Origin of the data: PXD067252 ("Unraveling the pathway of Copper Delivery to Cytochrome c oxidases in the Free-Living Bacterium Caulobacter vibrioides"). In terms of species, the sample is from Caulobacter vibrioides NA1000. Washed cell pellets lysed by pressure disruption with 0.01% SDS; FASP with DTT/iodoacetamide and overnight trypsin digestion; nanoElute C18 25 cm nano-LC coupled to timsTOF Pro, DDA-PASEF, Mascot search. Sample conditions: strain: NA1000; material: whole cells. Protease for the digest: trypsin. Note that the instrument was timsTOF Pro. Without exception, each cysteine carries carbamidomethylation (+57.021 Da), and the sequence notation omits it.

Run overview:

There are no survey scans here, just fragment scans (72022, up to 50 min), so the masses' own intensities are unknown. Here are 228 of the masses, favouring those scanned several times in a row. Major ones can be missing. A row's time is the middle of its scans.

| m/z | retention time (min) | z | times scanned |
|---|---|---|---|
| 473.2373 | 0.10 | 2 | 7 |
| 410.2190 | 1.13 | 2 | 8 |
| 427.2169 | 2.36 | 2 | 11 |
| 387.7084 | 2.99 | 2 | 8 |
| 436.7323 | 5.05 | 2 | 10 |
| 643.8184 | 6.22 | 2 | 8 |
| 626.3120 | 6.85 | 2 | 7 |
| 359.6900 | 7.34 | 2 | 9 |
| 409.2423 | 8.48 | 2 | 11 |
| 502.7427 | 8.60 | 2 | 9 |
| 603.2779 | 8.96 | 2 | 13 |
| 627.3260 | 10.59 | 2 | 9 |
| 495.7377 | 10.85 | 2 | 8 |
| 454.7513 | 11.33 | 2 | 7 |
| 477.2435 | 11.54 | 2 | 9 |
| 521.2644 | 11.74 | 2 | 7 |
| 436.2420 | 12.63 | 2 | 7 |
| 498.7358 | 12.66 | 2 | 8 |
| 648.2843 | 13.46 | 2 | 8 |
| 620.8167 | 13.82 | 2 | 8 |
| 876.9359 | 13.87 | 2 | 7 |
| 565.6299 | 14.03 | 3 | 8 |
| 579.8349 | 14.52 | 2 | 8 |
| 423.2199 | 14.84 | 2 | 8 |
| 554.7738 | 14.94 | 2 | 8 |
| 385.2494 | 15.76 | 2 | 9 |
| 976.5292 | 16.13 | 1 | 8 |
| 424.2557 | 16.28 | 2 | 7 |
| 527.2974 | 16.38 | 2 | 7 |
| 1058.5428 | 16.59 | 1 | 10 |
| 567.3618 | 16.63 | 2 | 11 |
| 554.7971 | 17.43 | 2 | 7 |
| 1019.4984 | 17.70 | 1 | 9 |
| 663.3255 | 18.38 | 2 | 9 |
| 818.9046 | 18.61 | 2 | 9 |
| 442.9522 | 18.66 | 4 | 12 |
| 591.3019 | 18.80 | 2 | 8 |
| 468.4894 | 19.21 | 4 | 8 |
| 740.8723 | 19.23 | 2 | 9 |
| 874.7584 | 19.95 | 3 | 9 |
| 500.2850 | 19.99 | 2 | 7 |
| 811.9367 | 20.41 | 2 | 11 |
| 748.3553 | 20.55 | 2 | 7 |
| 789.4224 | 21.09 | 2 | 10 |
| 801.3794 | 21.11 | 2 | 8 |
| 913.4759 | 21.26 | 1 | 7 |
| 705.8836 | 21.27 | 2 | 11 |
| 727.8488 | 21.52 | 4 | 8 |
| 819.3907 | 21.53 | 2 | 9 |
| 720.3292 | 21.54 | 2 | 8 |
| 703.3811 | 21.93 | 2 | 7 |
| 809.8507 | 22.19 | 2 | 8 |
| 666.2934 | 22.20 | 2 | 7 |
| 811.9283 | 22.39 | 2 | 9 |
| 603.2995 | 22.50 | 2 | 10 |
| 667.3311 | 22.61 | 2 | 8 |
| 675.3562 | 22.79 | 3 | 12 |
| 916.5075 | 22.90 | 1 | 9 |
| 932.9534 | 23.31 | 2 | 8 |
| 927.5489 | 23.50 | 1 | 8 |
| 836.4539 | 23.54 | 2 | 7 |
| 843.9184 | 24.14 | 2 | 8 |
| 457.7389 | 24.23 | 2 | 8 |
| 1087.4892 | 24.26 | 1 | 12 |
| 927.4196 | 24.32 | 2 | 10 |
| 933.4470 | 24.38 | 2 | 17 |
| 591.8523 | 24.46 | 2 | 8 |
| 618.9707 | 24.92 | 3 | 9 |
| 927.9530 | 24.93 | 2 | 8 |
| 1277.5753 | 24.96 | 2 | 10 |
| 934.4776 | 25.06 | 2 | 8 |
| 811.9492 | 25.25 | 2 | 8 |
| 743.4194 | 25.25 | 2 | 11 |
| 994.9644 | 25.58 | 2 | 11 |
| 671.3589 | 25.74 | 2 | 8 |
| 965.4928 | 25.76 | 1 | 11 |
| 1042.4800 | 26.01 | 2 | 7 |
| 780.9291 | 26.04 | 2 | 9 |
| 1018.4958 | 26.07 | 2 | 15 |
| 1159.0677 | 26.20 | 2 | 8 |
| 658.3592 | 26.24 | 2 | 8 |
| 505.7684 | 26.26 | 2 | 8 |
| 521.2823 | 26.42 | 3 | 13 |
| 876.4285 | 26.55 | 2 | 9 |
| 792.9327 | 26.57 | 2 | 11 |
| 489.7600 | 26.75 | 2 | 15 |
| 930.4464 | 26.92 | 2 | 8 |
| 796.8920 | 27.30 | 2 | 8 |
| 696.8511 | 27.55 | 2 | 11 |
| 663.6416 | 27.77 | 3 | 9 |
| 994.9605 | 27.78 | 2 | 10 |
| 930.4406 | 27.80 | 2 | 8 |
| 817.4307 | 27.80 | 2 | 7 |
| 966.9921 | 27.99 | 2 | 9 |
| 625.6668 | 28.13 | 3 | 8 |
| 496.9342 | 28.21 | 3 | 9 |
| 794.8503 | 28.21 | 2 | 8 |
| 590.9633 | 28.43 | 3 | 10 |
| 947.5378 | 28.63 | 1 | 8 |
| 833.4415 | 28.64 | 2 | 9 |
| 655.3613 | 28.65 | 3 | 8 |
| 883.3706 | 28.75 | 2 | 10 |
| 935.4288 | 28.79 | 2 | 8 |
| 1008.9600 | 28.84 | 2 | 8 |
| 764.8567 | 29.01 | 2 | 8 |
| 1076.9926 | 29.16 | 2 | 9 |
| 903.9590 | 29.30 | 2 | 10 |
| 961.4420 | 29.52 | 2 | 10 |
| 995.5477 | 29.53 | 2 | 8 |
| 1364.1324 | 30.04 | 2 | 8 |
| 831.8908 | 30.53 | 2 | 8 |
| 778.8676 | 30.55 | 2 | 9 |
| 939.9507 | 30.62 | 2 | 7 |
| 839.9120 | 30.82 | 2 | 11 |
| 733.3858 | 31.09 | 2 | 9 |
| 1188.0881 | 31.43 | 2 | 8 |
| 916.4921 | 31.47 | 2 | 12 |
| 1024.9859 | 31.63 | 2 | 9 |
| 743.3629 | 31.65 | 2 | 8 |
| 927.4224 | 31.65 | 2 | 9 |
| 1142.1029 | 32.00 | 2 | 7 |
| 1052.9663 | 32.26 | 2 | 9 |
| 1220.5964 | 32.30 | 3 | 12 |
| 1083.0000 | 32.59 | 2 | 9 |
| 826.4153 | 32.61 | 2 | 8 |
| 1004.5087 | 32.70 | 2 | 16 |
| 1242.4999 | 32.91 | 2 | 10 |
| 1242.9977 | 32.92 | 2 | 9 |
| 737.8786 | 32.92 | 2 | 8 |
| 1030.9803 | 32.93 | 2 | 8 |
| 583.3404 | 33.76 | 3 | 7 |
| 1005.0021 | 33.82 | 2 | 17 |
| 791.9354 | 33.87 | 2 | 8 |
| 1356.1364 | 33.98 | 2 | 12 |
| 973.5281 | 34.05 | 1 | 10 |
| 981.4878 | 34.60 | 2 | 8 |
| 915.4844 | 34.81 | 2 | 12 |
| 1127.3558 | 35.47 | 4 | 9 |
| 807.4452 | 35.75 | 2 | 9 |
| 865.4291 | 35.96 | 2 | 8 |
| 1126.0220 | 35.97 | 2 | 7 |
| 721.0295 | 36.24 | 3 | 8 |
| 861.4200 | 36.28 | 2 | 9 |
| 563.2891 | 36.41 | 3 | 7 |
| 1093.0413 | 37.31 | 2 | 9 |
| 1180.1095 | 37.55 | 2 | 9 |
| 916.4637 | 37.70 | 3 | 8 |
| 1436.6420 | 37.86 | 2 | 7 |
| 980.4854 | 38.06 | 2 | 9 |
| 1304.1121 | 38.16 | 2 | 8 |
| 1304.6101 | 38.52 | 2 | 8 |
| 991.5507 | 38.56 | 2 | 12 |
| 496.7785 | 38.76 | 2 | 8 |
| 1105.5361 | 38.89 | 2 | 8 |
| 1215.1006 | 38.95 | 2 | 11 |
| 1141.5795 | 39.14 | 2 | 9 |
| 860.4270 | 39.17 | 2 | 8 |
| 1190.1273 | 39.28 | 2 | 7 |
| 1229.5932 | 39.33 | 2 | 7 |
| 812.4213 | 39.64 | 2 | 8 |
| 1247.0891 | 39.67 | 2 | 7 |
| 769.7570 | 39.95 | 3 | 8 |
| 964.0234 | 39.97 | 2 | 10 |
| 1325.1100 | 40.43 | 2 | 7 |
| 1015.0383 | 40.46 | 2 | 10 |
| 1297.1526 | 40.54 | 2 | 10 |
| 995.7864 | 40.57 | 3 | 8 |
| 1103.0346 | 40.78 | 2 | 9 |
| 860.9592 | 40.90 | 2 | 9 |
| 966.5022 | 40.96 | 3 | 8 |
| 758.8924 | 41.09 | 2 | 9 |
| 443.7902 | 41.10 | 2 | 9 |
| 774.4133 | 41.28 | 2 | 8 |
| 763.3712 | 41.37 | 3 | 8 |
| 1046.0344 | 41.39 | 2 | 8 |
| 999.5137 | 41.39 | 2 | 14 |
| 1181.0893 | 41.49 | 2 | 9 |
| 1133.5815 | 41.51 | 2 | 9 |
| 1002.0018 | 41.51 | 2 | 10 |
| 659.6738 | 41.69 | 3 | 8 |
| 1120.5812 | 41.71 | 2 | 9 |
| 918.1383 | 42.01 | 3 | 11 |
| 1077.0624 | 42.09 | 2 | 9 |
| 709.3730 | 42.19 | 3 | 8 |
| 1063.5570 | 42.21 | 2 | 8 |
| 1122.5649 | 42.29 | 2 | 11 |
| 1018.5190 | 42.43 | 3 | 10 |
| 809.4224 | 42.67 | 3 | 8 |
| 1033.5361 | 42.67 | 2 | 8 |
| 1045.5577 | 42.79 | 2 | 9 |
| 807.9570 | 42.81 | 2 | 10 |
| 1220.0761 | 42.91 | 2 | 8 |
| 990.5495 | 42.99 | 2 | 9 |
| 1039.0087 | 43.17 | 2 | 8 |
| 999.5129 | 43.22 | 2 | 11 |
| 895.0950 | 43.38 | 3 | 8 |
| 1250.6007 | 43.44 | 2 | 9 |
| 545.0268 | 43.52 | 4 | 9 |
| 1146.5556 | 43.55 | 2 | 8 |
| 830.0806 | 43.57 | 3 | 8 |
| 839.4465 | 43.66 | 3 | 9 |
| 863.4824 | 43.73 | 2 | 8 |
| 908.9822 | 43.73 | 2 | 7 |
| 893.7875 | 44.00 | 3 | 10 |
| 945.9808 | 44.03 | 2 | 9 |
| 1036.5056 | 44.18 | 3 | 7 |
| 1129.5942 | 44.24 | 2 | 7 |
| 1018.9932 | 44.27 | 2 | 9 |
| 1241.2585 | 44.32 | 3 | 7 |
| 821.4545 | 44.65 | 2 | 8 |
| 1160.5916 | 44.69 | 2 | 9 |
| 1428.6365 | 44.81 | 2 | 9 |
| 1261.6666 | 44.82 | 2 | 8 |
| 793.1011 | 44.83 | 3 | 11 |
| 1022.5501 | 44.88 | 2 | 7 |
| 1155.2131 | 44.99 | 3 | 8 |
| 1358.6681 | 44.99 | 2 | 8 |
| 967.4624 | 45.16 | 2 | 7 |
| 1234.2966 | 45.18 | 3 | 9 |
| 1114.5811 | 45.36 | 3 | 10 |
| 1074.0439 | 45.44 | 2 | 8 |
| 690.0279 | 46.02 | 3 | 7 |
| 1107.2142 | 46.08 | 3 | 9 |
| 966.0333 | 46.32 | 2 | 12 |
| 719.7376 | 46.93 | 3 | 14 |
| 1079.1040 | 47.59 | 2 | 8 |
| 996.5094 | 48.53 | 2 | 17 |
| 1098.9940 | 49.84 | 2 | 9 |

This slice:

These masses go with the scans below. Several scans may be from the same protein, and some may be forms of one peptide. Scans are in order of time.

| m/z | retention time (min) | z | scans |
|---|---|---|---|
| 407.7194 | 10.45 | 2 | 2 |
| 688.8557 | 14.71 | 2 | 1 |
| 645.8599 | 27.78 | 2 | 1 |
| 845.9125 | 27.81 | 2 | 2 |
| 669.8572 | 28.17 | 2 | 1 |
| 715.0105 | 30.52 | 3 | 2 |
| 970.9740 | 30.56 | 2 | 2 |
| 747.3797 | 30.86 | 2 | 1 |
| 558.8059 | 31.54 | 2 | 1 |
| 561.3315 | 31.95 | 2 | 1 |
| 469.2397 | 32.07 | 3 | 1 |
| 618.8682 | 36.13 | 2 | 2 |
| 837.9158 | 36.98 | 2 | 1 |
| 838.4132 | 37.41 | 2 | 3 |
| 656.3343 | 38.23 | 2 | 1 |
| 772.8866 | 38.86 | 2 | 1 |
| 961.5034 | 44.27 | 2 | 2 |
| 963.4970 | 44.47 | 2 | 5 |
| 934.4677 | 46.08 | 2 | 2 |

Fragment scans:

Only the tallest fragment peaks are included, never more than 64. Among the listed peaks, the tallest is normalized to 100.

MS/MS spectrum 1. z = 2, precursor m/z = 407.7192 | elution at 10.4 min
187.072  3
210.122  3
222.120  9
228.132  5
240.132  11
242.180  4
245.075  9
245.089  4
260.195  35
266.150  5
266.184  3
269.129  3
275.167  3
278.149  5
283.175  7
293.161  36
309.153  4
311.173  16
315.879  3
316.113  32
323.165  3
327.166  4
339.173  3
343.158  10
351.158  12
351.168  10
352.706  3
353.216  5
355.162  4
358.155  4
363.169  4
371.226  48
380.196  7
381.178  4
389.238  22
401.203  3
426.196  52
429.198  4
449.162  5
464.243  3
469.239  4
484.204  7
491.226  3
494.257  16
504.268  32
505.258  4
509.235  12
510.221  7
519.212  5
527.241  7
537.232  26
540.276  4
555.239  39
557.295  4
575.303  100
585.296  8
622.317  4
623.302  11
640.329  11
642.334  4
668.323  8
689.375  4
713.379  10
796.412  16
Proposed sequence: (pyro)-EKADELK, probability 75%
Protein: Glutathione-dependent peroxiredoxin (CCNA_03505, A0A0H3CD91), if the peptide is right
Matched peaks:
187.072  3 (internal AD)
210.122  3 (unknown)
222.120  9 (b2-H2O)
228.132  5 (unknown)
240.132  11 (b2)
242.180  4 (unknown)
245.075  9 (internal DE)
245.089  4 (unknown)
260.195  35 (y2)
266.150  5 (unknown)
266.184  3 (unknown)
269.129  3 (unknown)
275.167  3 (unknown)
278.149  5 (unknown)
283.175  7 (a3)
293.161  36 (b3-H2O)
309.153  4 (unknown)
311.173  16 (b3)
315.879  3 (unknown)
316.113  32 (internal ADE)
323.165  3 (unknown)
327.166  4 (unknown)
339.173  3 (unknown)
343.158  10 (unknown)
351.158  12 (unknown)
351.168  10 (unknown)
352.706  3 (unknown)
353.216  5 (unknown)
355.162  4 (unknown)
358.155  4 (unknown)
363.169  4 (unknown)
371.226  48 (y3-H2O)
380.196  7 (unknown)
381.178  4 (unknown)
389.238  22 (y3)
401.203  3 (unknown)
426.196  52 (b4)
429.198  4 (internal ADEL)
449.162  5 (unknown)
464.243  3 (unknown)
469.239  4 (unknown)
484.204  7 (unknown)
491.226  3 (unknown)
494.257  16 (unknown)
504.268  32 (y4)
505.258  4 (unknown)
509.235  12 (unknown)
510.221  7 (unknown)
519.212  5 (unknown)
527.241  7 (a5)
537.232  26 (b5-H2O)
540.276  4 (unknown)
555.239  39 (b5)
557.295  4 (y5-H2O)
575.303  100 (y5)
585.296  8 (unknown)
622.317  4 (unknown)
623.302  11 (unknown)
640.329  11 (a6)
642.334  4 (unknown)
668.323  8 (b6)
689.375  4 (unknown)
713.379  10 (unknown)
796.412  16 (unknown)

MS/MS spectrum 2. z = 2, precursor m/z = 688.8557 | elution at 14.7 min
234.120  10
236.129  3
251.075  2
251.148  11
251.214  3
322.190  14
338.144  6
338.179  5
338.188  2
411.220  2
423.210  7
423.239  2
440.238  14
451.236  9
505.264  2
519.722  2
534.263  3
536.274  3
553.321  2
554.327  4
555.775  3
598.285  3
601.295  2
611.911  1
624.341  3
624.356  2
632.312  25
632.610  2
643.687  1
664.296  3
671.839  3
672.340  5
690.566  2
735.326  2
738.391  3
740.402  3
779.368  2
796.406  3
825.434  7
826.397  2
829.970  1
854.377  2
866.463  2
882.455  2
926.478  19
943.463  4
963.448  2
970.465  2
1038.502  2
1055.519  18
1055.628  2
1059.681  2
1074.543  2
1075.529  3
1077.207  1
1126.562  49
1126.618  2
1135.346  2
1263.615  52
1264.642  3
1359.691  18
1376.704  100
Proposed sequence: IHAETSNAIHGAR, probability 99%
Protein: Myo-inositol catabolism protein IolE (iolE, A0A0H3C7Q5)
Matched peaks:
234.120  10 (unknown)
236.129  3 (unknown)
251.075  2 (unknown)
251.148  11 (b2)
251.214  3 (unknown)
322.190  14 (b3)
338.144  6 (internal HAE)
338.179  5 (unknown)
338.188  2 (unknown)
411.220  2 (unknown)
423.210  7 (y4-NH3)
423.239  2 (unknown)
440.238  14 (y4)
451.236  9 (b4)
505.264  2 (unknown)
519.722  2 (unknown)
534.263  3 (b5-H2O)
536.274  3 (unknown)
553.321  2 (y5)
554.327  4 (unknown)
555.775  3 (unknown)
598.285  3 (unknown)
601.295  2 (unknown)
611.911  1 (unknown)
624.341  3 (unknown)
624.356  2 (y6)
632.312  25 (y12²⁺)
632.610  2 (unknown)
643.687  1 (unknown)
664.296  3 (unknown)
671.839  3 (unknown)
672.340  5 (unknown)
690.566  2 (unknown)
735.326  2 (unknown)
738.391  3 (y7)
740.402  3 (unknown)
779.368  2 (unknown)
796.406  3 (unknown)
825.434  7 (y8)
826.397  2 (unknown)
829.970  1 (unknown)
854.377  2 (unknown)
866.463  2 (unknown)
882.455  2 (unknown)
926.478  19 (y9)
943.463  4 (unknown)
963.448  2 (unknown)
970.465  2 (unknown)
1038.502  2 (y10-NH3)
1055.519  18 (y10)
1055.628  2 (unknown)
1059.681  2 (unknown)
1074.543  2 (b10)
1075.529  3 (unknown)
1077.207  1 (unknown)
1126.562  49 (y11)
1126.618  2 (unknown)
1135.346  2 (unknown)
1263.615  52 (y12)
1264.642  3 (unknown)
1359.691  18 (unknown)
1376.704  100 (parent)

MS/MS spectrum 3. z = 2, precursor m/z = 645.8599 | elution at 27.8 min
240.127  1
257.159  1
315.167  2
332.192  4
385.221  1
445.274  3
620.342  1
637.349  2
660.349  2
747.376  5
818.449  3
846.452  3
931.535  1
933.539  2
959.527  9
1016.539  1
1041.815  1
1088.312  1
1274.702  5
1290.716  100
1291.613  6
Proposed sequence: REVFQSVIGQK, probability 99%
Protein: Myo-inositol catabolism protein IolE (iolE, A0A0H3C7Q5)
Matched peaks:
240.127  1 (unknown)
257.159  1 (y2-H2O)
315.167  2 (y3-NH3)
332.192  4 (y3)
385.221  1 (b3)
445.274  3 (y4)
620.342  1 (unknown)
637.349  2 (parent-NH3²⁺)
660.349  2 (b5)
747.376  5 (b6)
818.449  3 (a7)
846.452  3 (b7)
931.535  1 (a8)
933.539  2 (unknown)
959.527  9 (b8)
1016.539  1 (b9)
1041.815  1 (unknown)
1088.312  1 (unknown)
1274.702  5 (unknown)
1290.716  100 (parent)
1291.613  6 (unknown)

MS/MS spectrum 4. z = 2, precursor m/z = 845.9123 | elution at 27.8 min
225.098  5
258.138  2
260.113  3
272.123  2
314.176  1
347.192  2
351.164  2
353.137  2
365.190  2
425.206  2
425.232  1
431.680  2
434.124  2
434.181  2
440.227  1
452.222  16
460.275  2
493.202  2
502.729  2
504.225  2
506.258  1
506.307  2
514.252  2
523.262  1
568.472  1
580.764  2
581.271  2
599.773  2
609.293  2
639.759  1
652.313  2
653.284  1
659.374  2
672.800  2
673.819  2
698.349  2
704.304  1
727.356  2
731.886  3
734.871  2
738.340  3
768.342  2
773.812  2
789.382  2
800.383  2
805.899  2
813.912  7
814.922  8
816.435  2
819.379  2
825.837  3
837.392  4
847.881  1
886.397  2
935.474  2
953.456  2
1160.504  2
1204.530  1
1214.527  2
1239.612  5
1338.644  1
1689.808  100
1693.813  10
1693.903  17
Proposed sequence: SHAGVAQSM(ox)FQALAEK, probability 99%
Protein: Aspartokinase (CCNA_00886, A0A0H3C6R1)
Matched peaks:
225.098  5 (b2)
258.138  2 (unknown)
260.113  3 (unknown)
272.123  2 (unknown)
314.176  1 (unknown)
347.192  2 (y3)
351.164  2 (unknown)
353.137  2 (unknown)
365.190  2 (unknown)
425.206  2 (unknown)
425.232  1 (unknown)
431.680  2 (unknown)
434.124  2 (unknown)
434.181  2 (unknown)
440.227  1 (unknown)
452.222  16 (b5)
460.275  2 (y4)
493.202  2 (unknown)
502.729  2 (unknown)
504.225  2 (unknown)
506.258  1 (unknown)
506.307  2 (unknown)
514.252  2 (unknown)
523.262  1 (b6)
568.472  1 (unknown)
580.764  2 (b11²⁺)
581.271  2 (unknown)
599.773  2 (unknown)
609.293  2 (unknown)
639.759  1 (unknown)
652.313  2 (unknown)
653.284  1 (unknown)
659.374  2 (y6)
672.800  2 (unknown)
673.819  2 (unknown)
698.349  2 (y13²⁺)
704.304  1 (unknown)
727.356  2 (unknown)
731.886  3 (unknown)
734.871  2 (unknown)
738.340  3 (b8)
768.342  2 (unknown)
773.812  2 (unknown)
789.382  2 (unknown)
800.383  2 (unknown)
805.899  2 (unknown)
813.912  7 (parent-CH4SO²⁺)
814.922  8 (unknown)
816.435  2 (unknown)
819.379  2 (unknown)
825.837  3 (unknown)
837.392  4 (parent-NH3²⁺)
847.881  1 (unknown)
886.397  2 (unknown)
935.474  2 (y8-H2O)
953.456  2 (unknown)
1160.504  2 (b11)
1204.530  1 (unknown)
1214.527  2 (b12-NH3)
1239.612  5 (y11)
1338.644  1 (unknown)
1689.808  100 (unknown)
1693.813  10 (unknown)
1693.903  17 (unknown)

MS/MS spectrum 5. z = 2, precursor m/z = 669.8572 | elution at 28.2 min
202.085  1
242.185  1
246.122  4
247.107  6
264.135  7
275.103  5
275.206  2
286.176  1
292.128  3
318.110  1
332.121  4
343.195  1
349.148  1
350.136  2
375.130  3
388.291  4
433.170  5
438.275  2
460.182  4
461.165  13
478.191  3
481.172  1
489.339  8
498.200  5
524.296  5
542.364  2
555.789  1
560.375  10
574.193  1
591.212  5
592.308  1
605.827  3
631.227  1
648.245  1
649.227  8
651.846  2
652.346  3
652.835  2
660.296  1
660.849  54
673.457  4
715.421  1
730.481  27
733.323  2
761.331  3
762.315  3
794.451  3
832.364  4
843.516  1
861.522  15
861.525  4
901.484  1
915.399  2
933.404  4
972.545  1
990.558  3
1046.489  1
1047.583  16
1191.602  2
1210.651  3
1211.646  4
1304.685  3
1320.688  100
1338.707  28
Proposed sequence: QYGEMGLATLKK, probability 99%
Protein: Myo-inositol catabolism protein IolE (iolE, A0A0H3C7Q5)
Matched peaks:
202.085  1 (unknown)
242.185  1 (internal LK)
246.122  4 (unknown)
247.107  6 (unknown)
264.135  7 (a2)
275.103  5 (b2-NH3)
275.206  2 (y2)
286.176  1 (internal LAT)
292.128  3 (b2)
318.110  1 (internal GEM)
332.121  4 (b3-NH3)
343.195  1 (internal GLAT)
349.148  1 (b3)
350.136  2 (internal YGE)
375.130  3 (internal GEMG)
388.291  4 (y3)
433.170  5 (unknown)
438.275  2 (unknown)
460.182  4 (b4-H2O)
461.165  13 (b4-NH3)
478.191  3 (b4)
481.172  1 (internal YGEM)
489.339  8 (y4)
498.200  5 (unknown)
524.296  5 (y10²⁺)
542.364  2 (y5-H2O)
555.789  1 (unknown)
560.375  10 (y5)
574.193  1 (unknown)
591.212  5 (unknown)
592.308  1 (unknown)
605.827  3 (y11²⁺)
631.227  1 (unknown)
648.245  1 (b6-H2O)
649.227  8 (b6-NH3)
651.846  2 (unknown)
652.346  3 (unknown)
652.835  2 (unknown)
660.296  1 (unknown)
660.849  54 (parent-H2O²⁺)
673.457  4 (y6)
715.421  1 (unknown)
730.481  27 (y7)
733.323  2 (unknown)
761.331  3 (b7-H2O)
762.315  3 (b7-NH3)
794.451  3 (unknown)
832.364  4 (b8-H2O)
843.516  1 (y8-H2O)
861.522  15 (y8)
861.525  4 (unknown)
901.484  1 (unknown)
915.399  2 (unknown)
933.404  4 (b9-H2O)
972.545  1 (y9-H2O)
990.558  3 (y9)
1046.489  1 (b10-H2O)
1047.583  16 (y10)
1191.602  2 (unknown)
1210.651  3 (y11)
1211.646  4 (y11 iso1)
1304.685  3 (unknown)
1320.688  100 (unknown)
1338.707  28 (parent)

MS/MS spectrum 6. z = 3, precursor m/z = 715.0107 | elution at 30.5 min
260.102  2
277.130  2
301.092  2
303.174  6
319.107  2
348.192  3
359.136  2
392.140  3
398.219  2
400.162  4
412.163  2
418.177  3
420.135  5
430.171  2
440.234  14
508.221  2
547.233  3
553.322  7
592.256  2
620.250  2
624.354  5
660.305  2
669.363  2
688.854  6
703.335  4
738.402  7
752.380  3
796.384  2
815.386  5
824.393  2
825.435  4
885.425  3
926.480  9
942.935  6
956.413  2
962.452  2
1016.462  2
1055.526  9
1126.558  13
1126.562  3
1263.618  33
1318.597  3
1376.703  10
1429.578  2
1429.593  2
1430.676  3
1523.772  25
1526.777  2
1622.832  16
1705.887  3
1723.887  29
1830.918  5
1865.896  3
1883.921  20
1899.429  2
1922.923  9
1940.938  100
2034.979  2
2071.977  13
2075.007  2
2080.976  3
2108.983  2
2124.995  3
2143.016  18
Compared with scan 2, the neutral mass is about 766.31 Da heavier. Recurring here: that scan's y5, y6, y7, y8, y9, y10, y11 and y12.
Proposed sequence: AMGCTVFIHAETSNAIHGAR, probability 99%
Protein: Myo-inositol catabolism protein IolE (iolE, A0A0H3C7Q5)
Matched peaks:
260.102  2 (b3)
277.130  2 (unknown)
301.092  2 (unknown)
303.174  6 (y3)
319.107  2 (internal GCT)
348.192  3 (internal TVF)
359.136  2 (unknown)
392.140  3 (a4)
398.219  2 (internal FIH)
400.162  4 (unknown)
412.163  2 (unknown)
418.177  3 (internal GCTV)
420.135  5 (b4)
430.171  2 (unknown)
440.234  14 (y4)
508.221  2 (internal CTVF)
547.233  3 (unknown)
553.322  7 (y5)
592.256  2 (a6)
620.250  2 (b6)
624.354  5 (y6)
660.305  2 (unknown)
669.363  2 (unknown)
688.854  6 (y13²⁺)
703.335  4 (unknown)
738.402  7 (y7)
752.380  3 (unknown)
796.384  2 (unknown)
815.386  5 (unknown)
824.393  2 (unknown)
825.435  4 (y8)
885.425  3 (unknown)
926.480  9 (y9)
942.935  6 (unknown)
956.413  2 (unknown)
962.452  2 (y18-NH3²⁺)
1016.462  2 (unknown)
1055.526  9 (y10)
1126.558  13 (y11)
1126.562  3 (unknown)
1263.618  33 (y12)
1318.597  3 (b12)
1376.703  10 (y13)
1429.578  2 (unknown)
1429.593  2 (unknown)
1430.676  3 (unknown)
1523.772  25 (y14)
1526.777  2 (unknown)
1622.832  16 (y15)
1705.887  3 (y16-H2O)
1723.887  29 (y16)
1830.918  5 (unknown)
1865.896  3 (y17-H2O)
1883.921  20 (y17)
1899.429  2 (unknown)
1922.923  9 (y18-H2O)
1940.938  100 (y18)
2034.979  2 (unknown)
2071.977  13 (y19)
2075.007  2 (unknown)
2080.976  3 (unknown)
2108.983  2 (unknown)
2124.995  3 (unknown)
2143.016  18 (parent)

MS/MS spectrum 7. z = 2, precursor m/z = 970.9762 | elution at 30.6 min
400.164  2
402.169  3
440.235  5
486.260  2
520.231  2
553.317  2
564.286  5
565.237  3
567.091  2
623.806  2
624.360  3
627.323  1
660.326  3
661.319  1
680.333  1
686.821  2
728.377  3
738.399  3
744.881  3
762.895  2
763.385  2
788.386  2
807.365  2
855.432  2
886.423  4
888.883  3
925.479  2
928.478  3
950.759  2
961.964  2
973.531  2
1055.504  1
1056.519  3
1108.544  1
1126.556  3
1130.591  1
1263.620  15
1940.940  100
Relative to scan 6, the neutral mass is about 202.07 Da lighter. Shared peaks include scan 6's y4, y5, y6, y7, y10, y11 and y12.
Proposed sequence: GCTVFIHAETSNAIHGAR, probability 90%
Protein: Myo-inositol catabolism protein IolE (iolE, A0A0H3C7Q5)
Matched peaks:
400.164  2 (b4-H2O)
402.169  3 (unknown)
440.235  5 (y4)
486.260  2 (unknown)
520.231  2 (unknown)
553.317  2 (y5)
564.286  5 (unknown)
565.237  3 (b5)
567.091  2 (unknown)
623.806  2 (y12-NH3²⁺)
624.360  3 (y6)
627.323  1 (unknown)
660.326  3 (b6-H2O)
661.319  1 (unknown)
680.333  1 (y13-NH3²⁺)
686.821  2 (unknown)
728.377  3 (unknown)
738.399  3 (y7)
744.881  3 (unknown)
762.895  2 (unknown)
763.385  2 (unknown)
788.386  2 (unknown)
807.365  2 (unknown)
855.432  2 (unknown)
886.423  4 (b8)
888.883  3 (unknown)
925.479  2 (unknown)
928.478  3 (unknown)
950.759  2 (unknown)
961.964  2 (parent-H2O²⁺)
973.531  2 (unknown)
1055.504  1 (y10)
1056.519  3 (unknown)
1108.544  1 (y11-H2O)
1126.556  3 (y11)
1130.591  1 (unknown)
1263.620  15 (y12)
1940.940  100 (parent)

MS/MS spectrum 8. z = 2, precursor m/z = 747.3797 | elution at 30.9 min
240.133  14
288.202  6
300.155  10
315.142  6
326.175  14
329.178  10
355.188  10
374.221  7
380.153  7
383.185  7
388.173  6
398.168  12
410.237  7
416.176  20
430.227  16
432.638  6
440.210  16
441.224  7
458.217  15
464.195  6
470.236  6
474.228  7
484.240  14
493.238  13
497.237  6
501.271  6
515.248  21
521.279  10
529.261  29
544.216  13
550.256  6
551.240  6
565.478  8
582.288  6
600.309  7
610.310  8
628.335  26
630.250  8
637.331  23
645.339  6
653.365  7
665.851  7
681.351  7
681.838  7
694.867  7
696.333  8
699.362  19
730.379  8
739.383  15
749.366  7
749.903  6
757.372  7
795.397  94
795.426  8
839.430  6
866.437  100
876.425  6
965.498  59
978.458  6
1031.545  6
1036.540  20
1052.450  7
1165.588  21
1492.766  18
Proposed sequence: LGSAEAVAGTGYELR, probability 99%
Protein: Inositol ABC transport system, permease protein IatP (iatP, A0A0H3C5V7)
Matched peaks:
240.133  14 (b3-H2O)
288.202  6 (y2)
300.155  10 (internal EAV)
315.142  6 (unknown)
326.175  14 (unknown)
329.178  10 (b4)
355.188  10 (unknown)
374.221  7 (unknown)
380.153  7 (unknown)
383.185  7 (unknown)
388.173  6 (unknown)
398.168  12 (unknown)
410.237  7 (unknown)
416.176  20 (unknown)
430.227  16 (a5)
432.638  6 (unknown)
440.210  16 (b5-H2O)
441.224  7 (unknown)
458.217  15 (b5)
464.195  6 (unknown)
470.236  6 (unknown)
474.228  7 (unknown)
484.240  14 (unknown)
493.238  13 (unknown)
497.237  6 (unknown)
501.271  6 (unknown)
515.248  21 (unknown)
521.279  10 (unknown)
529.261  29 (b6)
544.216  13 (unknown)
550.256  6 (unknown)
551.240  6 (unknown)
565.478  8 (unknown)
582.288  6 (unknown)
600.309  7 (unknown)
610.310  8 (b7-H2O)
628.335  26 (b7)
630.250  8 (unknown)
637.331  23 (y5)
645.339  6 (unknown)
653.365  7 (unknown)
665.851  7 (unknown)
681.351  7 (b8-H2O)
681.838  7 (y14-H2O²⁺)
694.867  7 (unknown)
696.333  8 (unknown)
699.362  19 (b8)
730.379  8 (unknown)
739.383  15 (unknown)
749.366  7 (unknown)
749.903  6 (unknown)
757.372  7 (unknown)
795.397  94 (y7)
795.426  8 (unknown)
839.430  6 (b10-H2O)
866.437  100 (y8)
876.425  6 (unknown)
965.498  59 (y9)
978.458  6 (unknown)
1031.545  6 (unknown)
1036.540  20 (y10)
1052.450  7 (unknown)
1165.588  21 (y11)
1492.766  18 (unknown)

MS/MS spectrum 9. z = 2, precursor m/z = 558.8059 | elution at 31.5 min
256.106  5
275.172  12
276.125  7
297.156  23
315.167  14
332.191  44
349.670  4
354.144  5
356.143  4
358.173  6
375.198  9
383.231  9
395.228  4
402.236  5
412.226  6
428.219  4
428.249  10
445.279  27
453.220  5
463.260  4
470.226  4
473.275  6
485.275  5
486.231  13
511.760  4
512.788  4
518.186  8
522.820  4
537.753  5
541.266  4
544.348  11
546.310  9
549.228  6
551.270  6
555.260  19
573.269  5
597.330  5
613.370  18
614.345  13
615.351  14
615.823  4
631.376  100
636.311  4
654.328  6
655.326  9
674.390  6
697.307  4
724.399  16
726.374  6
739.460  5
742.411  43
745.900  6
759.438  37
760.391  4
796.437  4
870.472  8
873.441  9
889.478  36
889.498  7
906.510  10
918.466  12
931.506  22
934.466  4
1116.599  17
Against scan 3, this peptide measures about 174.11 Da lighter. Recurring here: scan 3's y3 and y4. Shifted by that mass: scan 3's b5 to 486.231 (b4 here), b6 to 573.269 (b5 here).
Proposed sequence: (pyro)-EVFQSVIGQK, probability 75%
Protein: Myo-inositol catabolism protein IolE (iolE, A0A0H3C7Q5), if the peptide is right
Matched peaks:
256.106  5 (unknown)
275.172  12 (y2)
276.125  7 (unknown)
297.156  23 (unknown)
315.167  14 (y3-NH3)
332.191  44 (y3)
349.670  4 (unknown)
354.144  5 (unknown)
356.143  4 (unknown)
358.173  6 (b3)
375.198  9 (unknown)
383.231  9 (unknown)
395.228  4 (unknown)
402.236  5 (unknown)
412.226  6 (unknown)
428.219  4 (unknown)
428.249  10 (y4-NH3)
445.279  27 (y4)
453.220  5 (unknown)
463.260  4 (unknown)
470.226  4 (unknown)
473.275  6 (unknown)
485.275  5 (unknown)
486.231  13 (b4)
511.760  4 (unknown)
512.788  4 (unknown)
518.186  8 (unknown)
522.820  4 (unknown)
537.753  5 (unknown)
541.266  4 (unknown)
544.348  11 (y5)
546.310  9 (unknown)
549.228  6 (unknown)
551.270  6 (unknown)
555.260  19 (b5-H2O)
573.269  5 (b5)
597.330  5 (unknown)
613.370  18 (y6-H2O)
614.345  13 (y6-NH3)
615.351  14 (unknown)
615.823  4 (unknown)
631.376  100 (y6)
636.311  4 (unknown)
654.328  6 (b6-H2O)
655.326  9 (unknown)
674.390  6 (unknown)
697.307  4 (unknown)
724.399  16 (unknown)
726.374  6 (unknown)
739.460  5 (unknown)
742.411  43 (y7-NH3)
745.900  6 (unknown)
759.438  37 (y7)
760.391  4 (unknown)
796.437  4 (unknown)
870.472  8 (unknown)
873.441  9 (unknown)
889.478  36 (y8-NH3)
889.498  7 (unknown)
906.510  10 (y8)
918.466  12 (unknown)
931.506  22 (unknown)
934.466  4 (unknown)
1116.599  17 (unknown)

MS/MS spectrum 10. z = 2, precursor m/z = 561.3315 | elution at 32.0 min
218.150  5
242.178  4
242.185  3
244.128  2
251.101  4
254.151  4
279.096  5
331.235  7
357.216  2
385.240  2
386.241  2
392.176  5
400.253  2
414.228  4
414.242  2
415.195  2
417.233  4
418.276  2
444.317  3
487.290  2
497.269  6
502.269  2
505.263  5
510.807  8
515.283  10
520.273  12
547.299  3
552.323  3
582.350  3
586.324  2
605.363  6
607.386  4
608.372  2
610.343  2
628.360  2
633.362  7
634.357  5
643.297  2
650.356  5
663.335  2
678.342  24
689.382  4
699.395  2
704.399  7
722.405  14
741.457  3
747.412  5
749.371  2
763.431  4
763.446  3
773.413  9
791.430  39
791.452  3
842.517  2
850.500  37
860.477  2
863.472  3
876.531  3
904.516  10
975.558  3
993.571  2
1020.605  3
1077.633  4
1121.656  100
Proposed sequence: TGLKDYLIAK, probability 99%
Protein: DNA primase (dnaG, A0A0H3CCD7)
Matched peaks:
218.150  5 (y2)
242.178  4 (unknown)
242.185  3 (internal LK)
244.128  2 (internal KD)
251.101  4 (internal DY-CO)
254.151  4 (b3-H2O)
279.096  5 (internal DY)
331.235  7 (y3)
357.216  2 (internal LKD)
385.240  2 (unknown)
386.241  2 (unknown)
392.176  5 (unknown)
400.253  2 (b4)
414.228  4 (unknown)
414.242  2 (unknown)
415.195  2 (unknown)
417.233  4 (unknown)
418.276  2 (unknown)
444.317  3 (y4)
487.290  2 (a5)
497.269  6 (b5-H2O)
502.269  2 (unknown)
505.263  5 (internal DYLI)
510.807  8 (y9²⁺)
515.283  10 (b5)
520.273  12 (internal LKDY)
547.299  3 (unknown)
552.323  3 (parent-H2O²⁺)
582.350  3 (unknown)
586.324  2 (unknown)
605.363  6 (unknown)
607.386  4 (y5)
608.372  2 (unknown)
610.343  2 (unknown)
628.360  2 (unknown)
633.362  7 (unknown)
634.357  5 (unknown)
643.297  2 (unknown)
650.356  5 (unknown)
663.335  2 (unknown)
678.342  24 (b6)
689.382  4 (unknown)
699.395  2 (unknown)
704.399  7 (y6-H2O)
722.405  14 (y6)
741.457  3 (unknown)
747.412  5 (unknown)
749.371  2 (unknown)
763.431  4 (a7)
763.446  3 (unknown)
773.413  9 (b7-H2O)
791.430  39 (b7)
791.452  3 (unknown)
842.517  2 (unknown)
850.500  37 (y7)
860.477  2 (unknown)
863.472  3 (unknown)
876.531  3 (unknown)
904.516  10 (b8)
975.558  3 (b9)
993.571  2 (unknown)
1020.605  3 (y9)
1077.633  4 (unknown)
1121.656  100 (parent)

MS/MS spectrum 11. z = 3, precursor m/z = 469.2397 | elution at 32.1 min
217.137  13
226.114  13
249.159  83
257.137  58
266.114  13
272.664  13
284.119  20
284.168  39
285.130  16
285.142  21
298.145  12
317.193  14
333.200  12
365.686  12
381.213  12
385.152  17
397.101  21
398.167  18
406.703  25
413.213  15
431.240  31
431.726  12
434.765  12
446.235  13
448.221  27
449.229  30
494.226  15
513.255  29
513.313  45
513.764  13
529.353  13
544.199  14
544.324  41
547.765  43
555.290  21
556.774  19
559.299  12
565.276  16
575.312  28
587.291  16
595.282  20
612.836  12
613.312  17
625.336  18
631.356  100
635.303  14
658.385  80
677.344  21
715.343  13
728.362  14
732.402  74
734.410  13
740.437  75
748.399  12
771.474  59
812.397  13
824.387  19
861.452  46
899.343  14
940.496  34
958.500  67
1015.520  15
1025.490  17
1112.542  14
Proposed sequence: YLNGPETSLFHK, probability 99%
Protein: DNA primase (dnaG, A0A0H3CCD7)
Matched peaks:
217.137  13 (unknown)
226.114  13 (unknown)
249.159  83 (a2)
257.137  58 (unknown)
266.114  13 (unknown)
272.664  13 (y4²⁺)
284.119  20 (unknown)
284.168  39 (y2)
285.130  16 (unknown)
285.142  21 (unknown)
298.145  12 (unknown)
317.193  14 (unknown)
333.200  12 (unknown)
365.686  12 (unknown)
381.213  12 (unknown)
385.152  17 (unknown)
397.101  21 (unknown)
398.167  18 (internal NGPE)
406.703  25 (unknown)
413.213  15 (unknown)
431.240  31 (y3)
431.726  12 (unknown)
434.765  12 (unknown)
446.235  13 (unknown)
448.221  27 (b4)
449.229  30 (unknown)
494.226  15 (unknown)
513.255  29 (unknown)
513.313  45 (unknown)
513.764  13 (unknown)
529.353  13 (unknown)
544.199  14 (unknown)
544.324  41 (y4)
547.765  43 (unknown)
555.290  21 (unknown)
556.774  19 (y10-NH3²⁺)
559.299  12 (unknown)
565.276  16 (unknown)
575.312  28 (unknown)
587.291  16 (unknown)
595.282  20 (unknown)
612.836  12 (unknown)
613.312  17 (y11-NH3²⁺)
625.336  18 (unknown)
631.356  100 (y5)
635.303  14 (unknown)
658.385  80 (unknown)
677.344  21 (unknown)
715.343  13 (unknown)
728.362  14 (unknown)
732.402  74 (y6)
734.410  13 (unknown)
740.437  75 (unknown)
748.399  12 (unknown)
771.474  59 (unknown)
812.397  13 (unknown)
824.387  19 (unknown)
861.452  46 (y7)
899.343  14 (unknown)
940.496  34 (y8-H2O)
958.500  67 (y8)
1015.520  15 (y9)
1025.490  17 (unknown)
1112.542  14 (y10-NH3)

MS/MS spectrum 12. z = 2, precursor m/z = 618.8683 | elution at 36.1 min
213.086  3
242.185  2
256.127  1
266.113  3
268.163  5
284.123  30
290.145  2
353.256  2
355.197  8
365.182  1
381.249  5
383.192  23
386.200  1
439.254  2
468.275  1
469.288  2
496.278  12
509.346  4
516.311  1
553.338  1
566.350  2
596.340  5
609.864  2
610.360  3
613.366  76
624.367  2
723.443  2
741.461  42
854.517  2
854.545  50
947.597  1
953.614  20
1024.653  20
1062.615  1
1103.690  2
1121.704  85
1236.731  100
Proposed sequence: DPAVLKPLLDR, probability 99%
Protein: Myo-inositol catabolism protein IolE (iolE, A0A0H3C7Q5)
Matched peaks:
213.086  3 (b2)
242.185  2 (internal LK)
256.127  1 (a3)
266.113  3 (b3-H2O)
268.163  5 (internal PAV)
284.123  30 (b3)
290.145  2 (y2)
353.256  2 (unknown)
355.197  8 (a4)
365.182  1 (b4-H2O)
381.249  5 (internal PAVL)
383.192  23 (b4)
386.200  1 (y3-NH3)
439.254  2 (internal PLLD)
468.275  1 (unknown)
469.288  2 (unknown)
496.278  12 (b5)
509.346  4 (internal PAVLK)
516.311  1 (y4)
553.338  1 (unknown)
566.350  2 (unknown)
596.340  5 (y5-NH3)
609.864  2 (parent-H2O²⁺)
610.360  3 (parent-NH3²⁺)
613.366  76 (y5)
624.367  2 (b6)
723.443  2 (y6-H2O)
741.461  42 (y6)
854.517  2 (unknown)
854.545  50 (y7)
947.597  1 (b9)
953.614  20 (y8)
1024.653  20 (y9)
1062.615  1 (b10)
1103.690  2 (y10-H2O)
1121.704  85 (y10)
1236.731  100 (parent)

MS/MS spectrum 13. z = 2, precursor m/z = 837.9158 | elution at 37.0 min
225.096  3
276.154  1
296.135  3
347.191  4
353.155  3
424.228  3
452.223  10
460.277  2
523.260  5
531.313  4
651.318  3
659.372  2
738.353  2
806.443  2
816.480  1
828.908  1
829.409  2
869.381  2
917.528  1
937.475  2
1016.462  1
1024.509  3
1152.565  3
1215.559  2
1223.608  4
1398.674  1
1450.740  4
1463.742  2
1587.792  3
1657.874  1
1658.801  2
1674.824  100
Against scan 4, the neutral mass is about 15.99 Da lighter. Recurring here: scan 4's b2, b5, b6, b8, y3, y4 and y6. Shifted by that mass: that scan's y11 to 1223.608.
Proposed sequence: SHAGVAQSMFQALAEK, probability 99%
Protein: Aspartokinase (CCNA_00886, A0A0H3C6R1)
Matched peaks:
225.096  3 (b2)
276.154  1 (y2)
296.135  3 (b3)
347.191  4 (y3)
353.155  3 (b4)
424.228  3 (a5)
452.223  10 (b5)
460.277  2 (y4)
523.260  5 (b6)
531.313  4 (y5)
651.318  3 (b7)
659.372  2 (y6)
738.353  2 (b8)
806.443  2 (y7)
816.480  1 (unknown)
828.908  1 (parent-H2O²⁺)
829.409  2 (parent-NH3²⁺)
869.381  2 (b9)
917.528  1 (unknown)
937.475  2 (y8)
1016.462  1 (b10)
1024.509  3 (y9)
1152.565  3 (y10)
1215.559  2 (b12)
1223.608  4 (y11)
1398.674  1 (unknown)
1450.740  4 (y14)
1463.742  2 (unknown)
1587.792  3 (y15)
1657.874  1 (unknown)
1658.801  2 (unknown)
1674.824  100 (parent)

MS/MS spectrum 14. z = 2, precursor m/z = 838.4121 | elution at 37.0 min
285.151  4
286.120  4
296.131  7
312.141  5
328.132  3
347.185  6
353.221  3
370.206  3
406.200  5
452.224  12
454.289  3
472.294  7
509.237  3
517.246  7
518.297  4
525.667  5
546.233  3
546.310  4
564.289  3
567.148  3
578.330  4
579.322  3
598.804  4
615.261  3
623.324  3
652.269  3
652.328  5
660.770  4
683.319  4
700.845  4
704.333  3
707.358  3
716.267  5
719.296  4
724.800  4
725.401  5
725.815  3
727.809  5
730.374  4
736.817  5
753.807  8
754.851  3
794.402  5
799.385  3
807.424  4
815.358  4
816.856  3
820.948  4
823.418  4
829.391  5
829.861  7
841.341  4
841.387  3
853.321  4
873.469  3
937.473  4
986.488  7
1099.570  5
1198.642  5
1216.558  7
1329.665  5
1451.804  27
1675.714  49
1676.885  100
Proposed sequence: no confident match

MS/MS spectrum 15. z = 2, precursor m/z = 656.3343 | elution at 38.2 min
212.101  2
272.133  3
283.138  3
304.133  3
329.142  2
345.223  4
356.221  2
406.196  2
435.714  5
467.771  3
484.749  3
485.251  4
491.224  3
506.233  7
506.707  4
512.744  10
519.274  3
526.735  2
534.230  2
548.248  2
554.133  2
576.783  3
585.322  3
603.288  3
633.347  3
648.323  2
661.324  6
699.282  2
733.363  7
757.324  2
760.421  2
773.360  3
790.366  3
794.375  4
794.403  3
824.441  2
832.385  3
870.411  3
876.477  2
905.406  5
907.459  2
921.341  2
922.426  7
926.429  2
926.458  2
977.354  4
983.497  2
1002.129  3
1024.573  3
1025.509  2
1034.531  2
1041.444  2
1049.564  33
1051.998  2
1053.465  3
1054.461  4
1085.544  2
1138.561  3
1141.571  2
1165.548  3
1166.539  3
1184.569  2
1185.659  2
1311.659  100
Proposed sequence: FDDRFLEELK, probability 99%
Protein: DNA primase (dnaG, A0A0H3CCD7)
Matched peaks:
212.101  2 (unknown)
272.133  3 (unknown)
283.138  3 (unknown)
304.133  3 (unknown)
329.142  2 (unknown)
345.223  4 (unknown)
356.221  2 (unknown)
406.196  2 (unknown)
435.714  5 (unknown)
467.771  3 (y7²⁺)
484.749  3 (unknown)
485.251  4 (unknown)
491.224  3 (unknown)
506.233  7 (a4)
506.707  4 (unknown)
512.744  10 (unknown)
519.274  3 (unknown)
526.735  2 (b8²⁺)
534.230  2 (b4)
548.248  2 (unknown)
554.133  2 (unknown)
576.783  3 (unknown)
585.322  3 (unknown)
603.288  3 (unknown)
633.347  3 (unknown)
648.323  2 (unknown)
661.324  6 (unknown)
699.282  2 (unknown)
733.363  7 (unknown)
757.324  2 (unknown)
760.421  2 (y6-H2O)
773.360  3 (unknown)
790.366  3 (unknown)
794.375  4 (b6)
794.403  3 (unknown)
824.441  2 (unknown)
832.385  3 (unknown)
870.411  3 (unknown)
876.477  2 (unknown)
905.406  5 (b7-H2O)
907.459  2 (unknown)
921.341  2 (unknown)
922.426  7 (unknown)
926.429  2 (unknown)
926.458  2 (unknown)
977.354  4 (unknown)
983.497  2 (unknown)
1002.129  3 (unknown)
1024.573  3 (unknown)
1025.509  2 (unknown)
1034.531  2 (unknown)
1041.444  2 (unknown)
1049.564  33 (y8)
1051.998  2 (unknown)
1053.465  3 (unknown)
1054.461  4 (unknown)
1085.544  2 (unknown)
1138.561  3 (unknown)
1141.571  2 (unknown)
1165.548  3 (b9)
1166.539  3 (unknown)
1184.569  2 (unknown)
1185.659  2 (unknown)
1311.659  100 (parent)

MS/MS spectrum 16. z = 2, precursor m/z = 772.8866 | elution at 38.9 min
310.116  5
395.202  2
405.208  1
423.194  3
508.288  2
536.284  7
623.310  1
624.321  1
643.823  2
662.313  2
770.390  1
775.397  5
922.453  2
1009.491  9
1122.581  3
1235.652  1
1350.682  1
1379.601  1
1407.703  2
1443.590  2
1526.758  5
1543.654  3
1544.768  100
Proposed sequence: HGDIISFLQETER, probability 99%
Protein: DNA primase (dnaG, A0A0H3CCD7)
Matched peaks:
310.116  5 (b3)
395.202  2 (a4)
405.208  1 (y3)
423.194  3 (b4)
508.288  2 (a5)
536.284  7 (b5)
623.310  1 (b6)
624.321  1 (unknown)
643.823  2 (unknown)
662.313  2 (y5)
770.390  1 (b7)
775.397  5 (y6)
922.453  2 (y7)
1009.491  9 (y8)
1122.581  3 (y9)
1235.652  1 (y10)
1350.682  1 (y11)
1379.601  1 (unknown)
1407.703  2 (y12)
1443.590  2 (unknown)
1526.758  5 (unknown)
1543.654  3 (unknown)
1544.768  100 (parent)

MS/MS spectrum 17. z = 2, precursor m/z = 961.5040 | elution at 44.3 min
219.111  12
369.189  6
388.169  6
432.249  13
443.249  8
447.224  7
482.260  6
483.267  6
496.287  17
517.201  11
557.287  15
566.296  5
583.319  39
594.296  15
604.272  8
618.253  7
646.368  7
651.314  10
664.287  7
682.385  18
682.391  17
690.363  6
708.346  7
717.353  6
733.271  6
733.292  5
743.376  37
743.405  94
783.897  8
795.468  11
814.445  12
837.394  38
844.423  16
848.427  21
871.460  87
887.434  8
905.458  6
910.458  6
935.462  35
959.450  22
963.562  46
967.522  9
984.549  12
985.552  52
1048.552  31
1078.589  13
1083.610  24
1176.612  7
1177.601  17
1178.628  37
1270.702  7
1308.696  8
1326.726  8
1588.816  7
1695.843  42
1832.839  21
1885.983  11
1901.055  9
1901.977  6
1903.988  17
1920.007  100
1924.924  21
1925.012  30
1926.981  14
Proposed sequence: LIESGGWTDPALVSQVLH, probability 99%
Protein: DNA primase (dnaG, A0A0H3CCD7)
Matched peaks:
219.111  12 (unknown)
369.189  6 (unknown)
388.169  6 (unknown)
432.249  13 (unknown)
443.249  8 (b4)
447.224  7 (unknown)
482.260  6 (b5-H2O)
483.267  6 (unknown)
496.287  17 (y4)
517.201  11 (unknown)
557.287  15 (b6)
566.296  5 (y5-NH3)
583.319  39 (y5)
594.296  15 (unknown)
604.272  8 (unknown)
618.253  7 (unknown)
646.368  7 (unknown)
651.314  10 (unknown)
664.287  7 (unknown)
682.385  18 (unknown)
682.391  17 (y6)
690.363  6 (unknown)
708.346  7 (unknown)
717.353  6 (unknown)
733.271  6 (unknown)
733.292  5 (unknown)
743.376  37 (b7)
743.405  94 (unknown)
783.897  8 (y15²⁺)
795.468  11 (y7)
814.445  12 (unknown)
837.394  38 (unknown)
844.423  16 (b8)
848.427  21 (y16²⁺)
871.460  87 (unknown)
887.434  8 (unknown)
905.458  6 (unknown)
910.458  6 (unknown)
935.462  35 (unknown)
959.450  22 (b9)
963.562  46 (y9)
967.522  9 (unknown)
984.549  12 (unknown)
985.552  52 (unknown)
1048.552  31 (unknown)
1078.589  13 (y10)
1083.610  24 (unknown)
1176.612  7 (unknown)
1177.601  17 (unknown)
1178.628  37 (unknown)
1270.702  7 (unknown)
1308.696  8 (unknown)
1326.726  8 (unknown)
1588.816  7 (unknown)
1695.843  42 (y16)
1832.839  21 (unknown)
1885.983  11 (unknown)
1901.055  9 (unknown)
1901.977  6 (unknown)
1903.988  17 (unknown)
1920.007  100 (unknown)
1924.924  21 (unknown)
1925.012  30 (unknown)
1926.981  14 (unknown)
Likely co-fragmented peptide: AFLDFGGQVIGAPDVTGVR (2+), giving 219.111: b2, 447.224: b4, 594.296: b5, 651.314: b6, 743.405: y7, 814.445: y8, 871.460: y9, 935.462: b9, 984.549: y10, 1048.552: b10, 1083.610: y11, 1176.612: b12

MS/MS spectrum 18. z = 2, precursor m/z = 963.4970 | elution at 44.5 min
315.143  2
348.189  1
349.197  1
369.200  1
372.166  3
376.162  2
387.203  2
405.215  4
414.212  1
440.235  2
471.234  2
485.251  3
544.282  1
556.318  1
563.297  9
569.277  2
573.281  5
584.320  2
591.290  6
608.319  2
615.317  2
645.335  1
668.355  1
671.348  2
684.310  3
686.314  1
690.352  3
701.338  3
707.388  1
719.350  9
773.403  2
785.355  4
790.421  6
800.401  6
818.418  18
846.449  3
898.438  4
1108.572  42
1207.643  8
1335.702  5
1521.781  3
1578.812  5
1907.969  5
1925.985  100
Proposed sequence: SFLGWQVPILTDEAHGR, probability 99%
Protein: Aspartokinase (CCNA_00886, A0A0H3C6R1)
Matched peaks:
315.143  2 (internal WQ)
348.189  1 (b3)
349.197  1 (unknown)
369.200  1 (y3)
372.166  3 (internal GWQ)
376.162  2 (unknown)
387.203  2 (b4-H2O)
405.215  4 (b4)
414.212  1 (internal WQV)
440.235  2 (y4)
471.234  2 (internal GWQV)
485.251  3 (internal LGWQ)
544.282  1 (unknown)
556.318  1 (unknown)
563.297  9 (a5)
569.277  2 (y5)
573.281  5 (b5-H2O)
584.320  2 (unknown)
591.290  6 (b5)
608.319  2 (unknown)
615.317  2 (unknown)
645.335  1 (unknown)
668.355  1 (y12²⁺)
671.348  2 (unknown)
684.310  3 (y6)
686.314  1 (unknown)
690.352  3 (unknown)
701.338  3 (b6-H2O)
707.388  1 (unknown)
719.350  9 (b6)
773.403  2 (unknown)
785.355  4 (y7)
790.421  6 (a7)
800.401  6 (b7-H2O)
818.418  18 (b7)
846.449  3 (y15²⁺)
898.438  4 (y8)
1108.572  42 (y10)
1207.643  8 (y11)
1335.702  5 (y12)
1521.781  3 (y13)
1578.812  5 (y14)
1907.969  5 (unknown)
1925.985  100 (parent)

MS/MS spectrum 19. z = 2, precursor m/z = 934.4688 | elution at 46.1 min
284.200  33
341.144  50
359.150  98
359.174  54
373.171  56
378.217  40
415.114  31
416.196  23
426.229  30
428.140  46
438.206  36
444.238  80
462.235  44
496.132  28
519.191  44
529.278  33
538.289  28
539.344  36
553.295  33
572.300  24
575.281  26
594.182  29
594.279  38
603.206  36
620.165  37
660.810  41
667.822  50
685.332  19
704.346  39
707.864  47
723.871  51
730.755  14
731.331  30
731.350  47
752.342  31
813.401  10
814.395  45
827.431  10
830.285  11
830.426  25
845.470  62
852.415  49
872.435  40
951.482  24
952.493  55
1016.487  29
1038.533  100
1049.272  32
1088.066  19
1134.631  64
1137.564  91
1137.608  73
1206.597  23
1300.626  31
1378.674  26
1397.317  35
Proposed sequence: GVDSIVCVSVNDVFVMK, probability 90%
Protein: Glutathione-dependent peroxiredoxin (CCNA_03505, A0A0H3CD91)
Matched peaks:
284.200  33 (unknown)
341.144  50 (b4-H2O)
359.150  98 (b4)
359.174  54 (unknown)
373.171  56 (unknown)
378.217  40 (unknown)
415.114  31 (unknown)
416.196  23 (unknown)
426.229  30 (unknown)
428.140  46 (unknown)
438.206  36 (unknown)
444.238  80 (unknown)
462.235  44 (unknown)
496.132  28 (unknown)
519.191  44 (unknown)
529.278  33 (unknown)
538.289  28 (unknown)
539.344  36 (unknown)
553.295  33 (b6-H2O)
572.300  24 (unknown)
575.281  26 (unknown)
594.182  29 (unknown)
594.279  38 (unknown)
603.206  36 (unknown)
620.165  37 (unknown)
660.810  41 (unknown)
667.822  50 (unknown)
685.332  19 (unknown)
704.346  39 (unknown)
707.864  47 (unknown)
723.871  51 (unknown)
730.755  14 (unknown)
731.331  30 (b7)
731.350  47 (unknown)
752.342  31 (unknown)
813.401  10 (unknown)
814.395  45 (unknown)
827.431  10 (unknown)
830.285  11 (unknown)
830.426  25 (unknown)
845.470  62 (unknown)
852.415  49 (y7)
872.435  40 (unknown)
951.482  24 (y8)
952.493  55 (unknown)
1016.487  29 (b10)
1038.533  100 (y9)
1049.272  32 (unknown)
1088.066  19 (unknown)
1134.631  64 (unknown)
1137.564  91 (y10)
1137.608  73 (unknown)
1206.597  23 (unknown)
1300.626  31 (unknown)
1378.674  26 (y12-H2O)
1397.317  35 (unknown)

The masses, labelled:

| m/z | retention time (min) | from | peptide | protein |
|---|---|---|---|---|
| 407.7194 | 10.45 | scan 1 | (pyro)-EKADELK (uncertain) | Glutathione-dependent peroxiredoxin (A0A0H3CD91), if the peptide is right |
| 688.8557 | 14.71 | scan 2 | IHAETSNAIHGAR | iolE |
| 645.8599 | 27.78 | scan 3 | REVFQSVIGQK | iolE |
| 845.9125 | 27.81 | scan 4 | SHAGVAQSM(ox)FQALAEK | Aspartokinase (A0A0H3C6R1) |
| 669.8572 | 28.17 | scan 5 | QYGEMGLATLKK | iolE |
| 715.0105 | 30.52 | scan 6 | AMGCTVFIHAETSNAIHGAR | iolE |
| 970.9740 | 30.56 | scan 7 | GCTVFIHAETSNAIHGAR | iolE |
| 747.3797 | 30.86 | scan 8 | LGSAEAVAGTGYELR | iatP |
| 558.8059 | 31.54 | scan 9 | (pyro)-EVFQSVIGQK (uncertain) | iolE, if the peptide is right |
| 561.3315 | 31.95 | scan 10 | TGLKDYLIAK | dnaG |
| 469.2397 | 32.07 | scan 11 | YLNGPETSLFHK | dnaG |
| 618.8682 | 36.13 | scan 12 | DPAVLKPLLDR | iolE |
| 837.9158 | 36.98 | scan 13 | SHAGVAQSMFQALAEK | Aspartokinase (A0A0H3C6R1) |
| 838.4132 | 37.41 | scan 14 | unknown | - |
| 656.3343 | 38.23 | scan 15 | FDDRFLEELK | dnaG |
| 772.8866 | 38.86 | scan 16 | HGDIISFLQETER | dnaG |
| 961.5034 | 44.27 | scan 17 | LIESGGWTDPALVSQVLH | dnaG |
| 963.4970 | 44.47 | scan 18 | SFLGWQVPILTDEAHGR | Aspartokinase (A0A0H3C6R1) |
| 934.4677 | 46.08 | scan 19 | GVDSIVCVSVNDVFVMK | Glutathione-dependent peroxiredoxin (A0A0H3CD91) |

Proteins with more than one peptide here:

- Scans 2, 3, 5, 6, 7 and 12: 6 peptides of Myo-inositol catabolism protein IolE (iolE, A0A0H3C7Q5). These scans cover residues 50-60, 95-114, 214-224 and 278-289 of its 299 residues. Scan 9 may belong here too.
- Scans 4, 13 and 18: 2 peptides of Aspartokinase (CCNA_00886, A0A0H3C6R1). These scans cover residues 99-115 and 361-376 of its 415 residues.
- Scans 10, 11, 15, 16 and 17: 5 peptides of DNA primase (dnaG, A0A0H3CCD7). These scans cover residues 3-12, 65-77, 162-171, 228-239 and 626-643 of its 643 residues.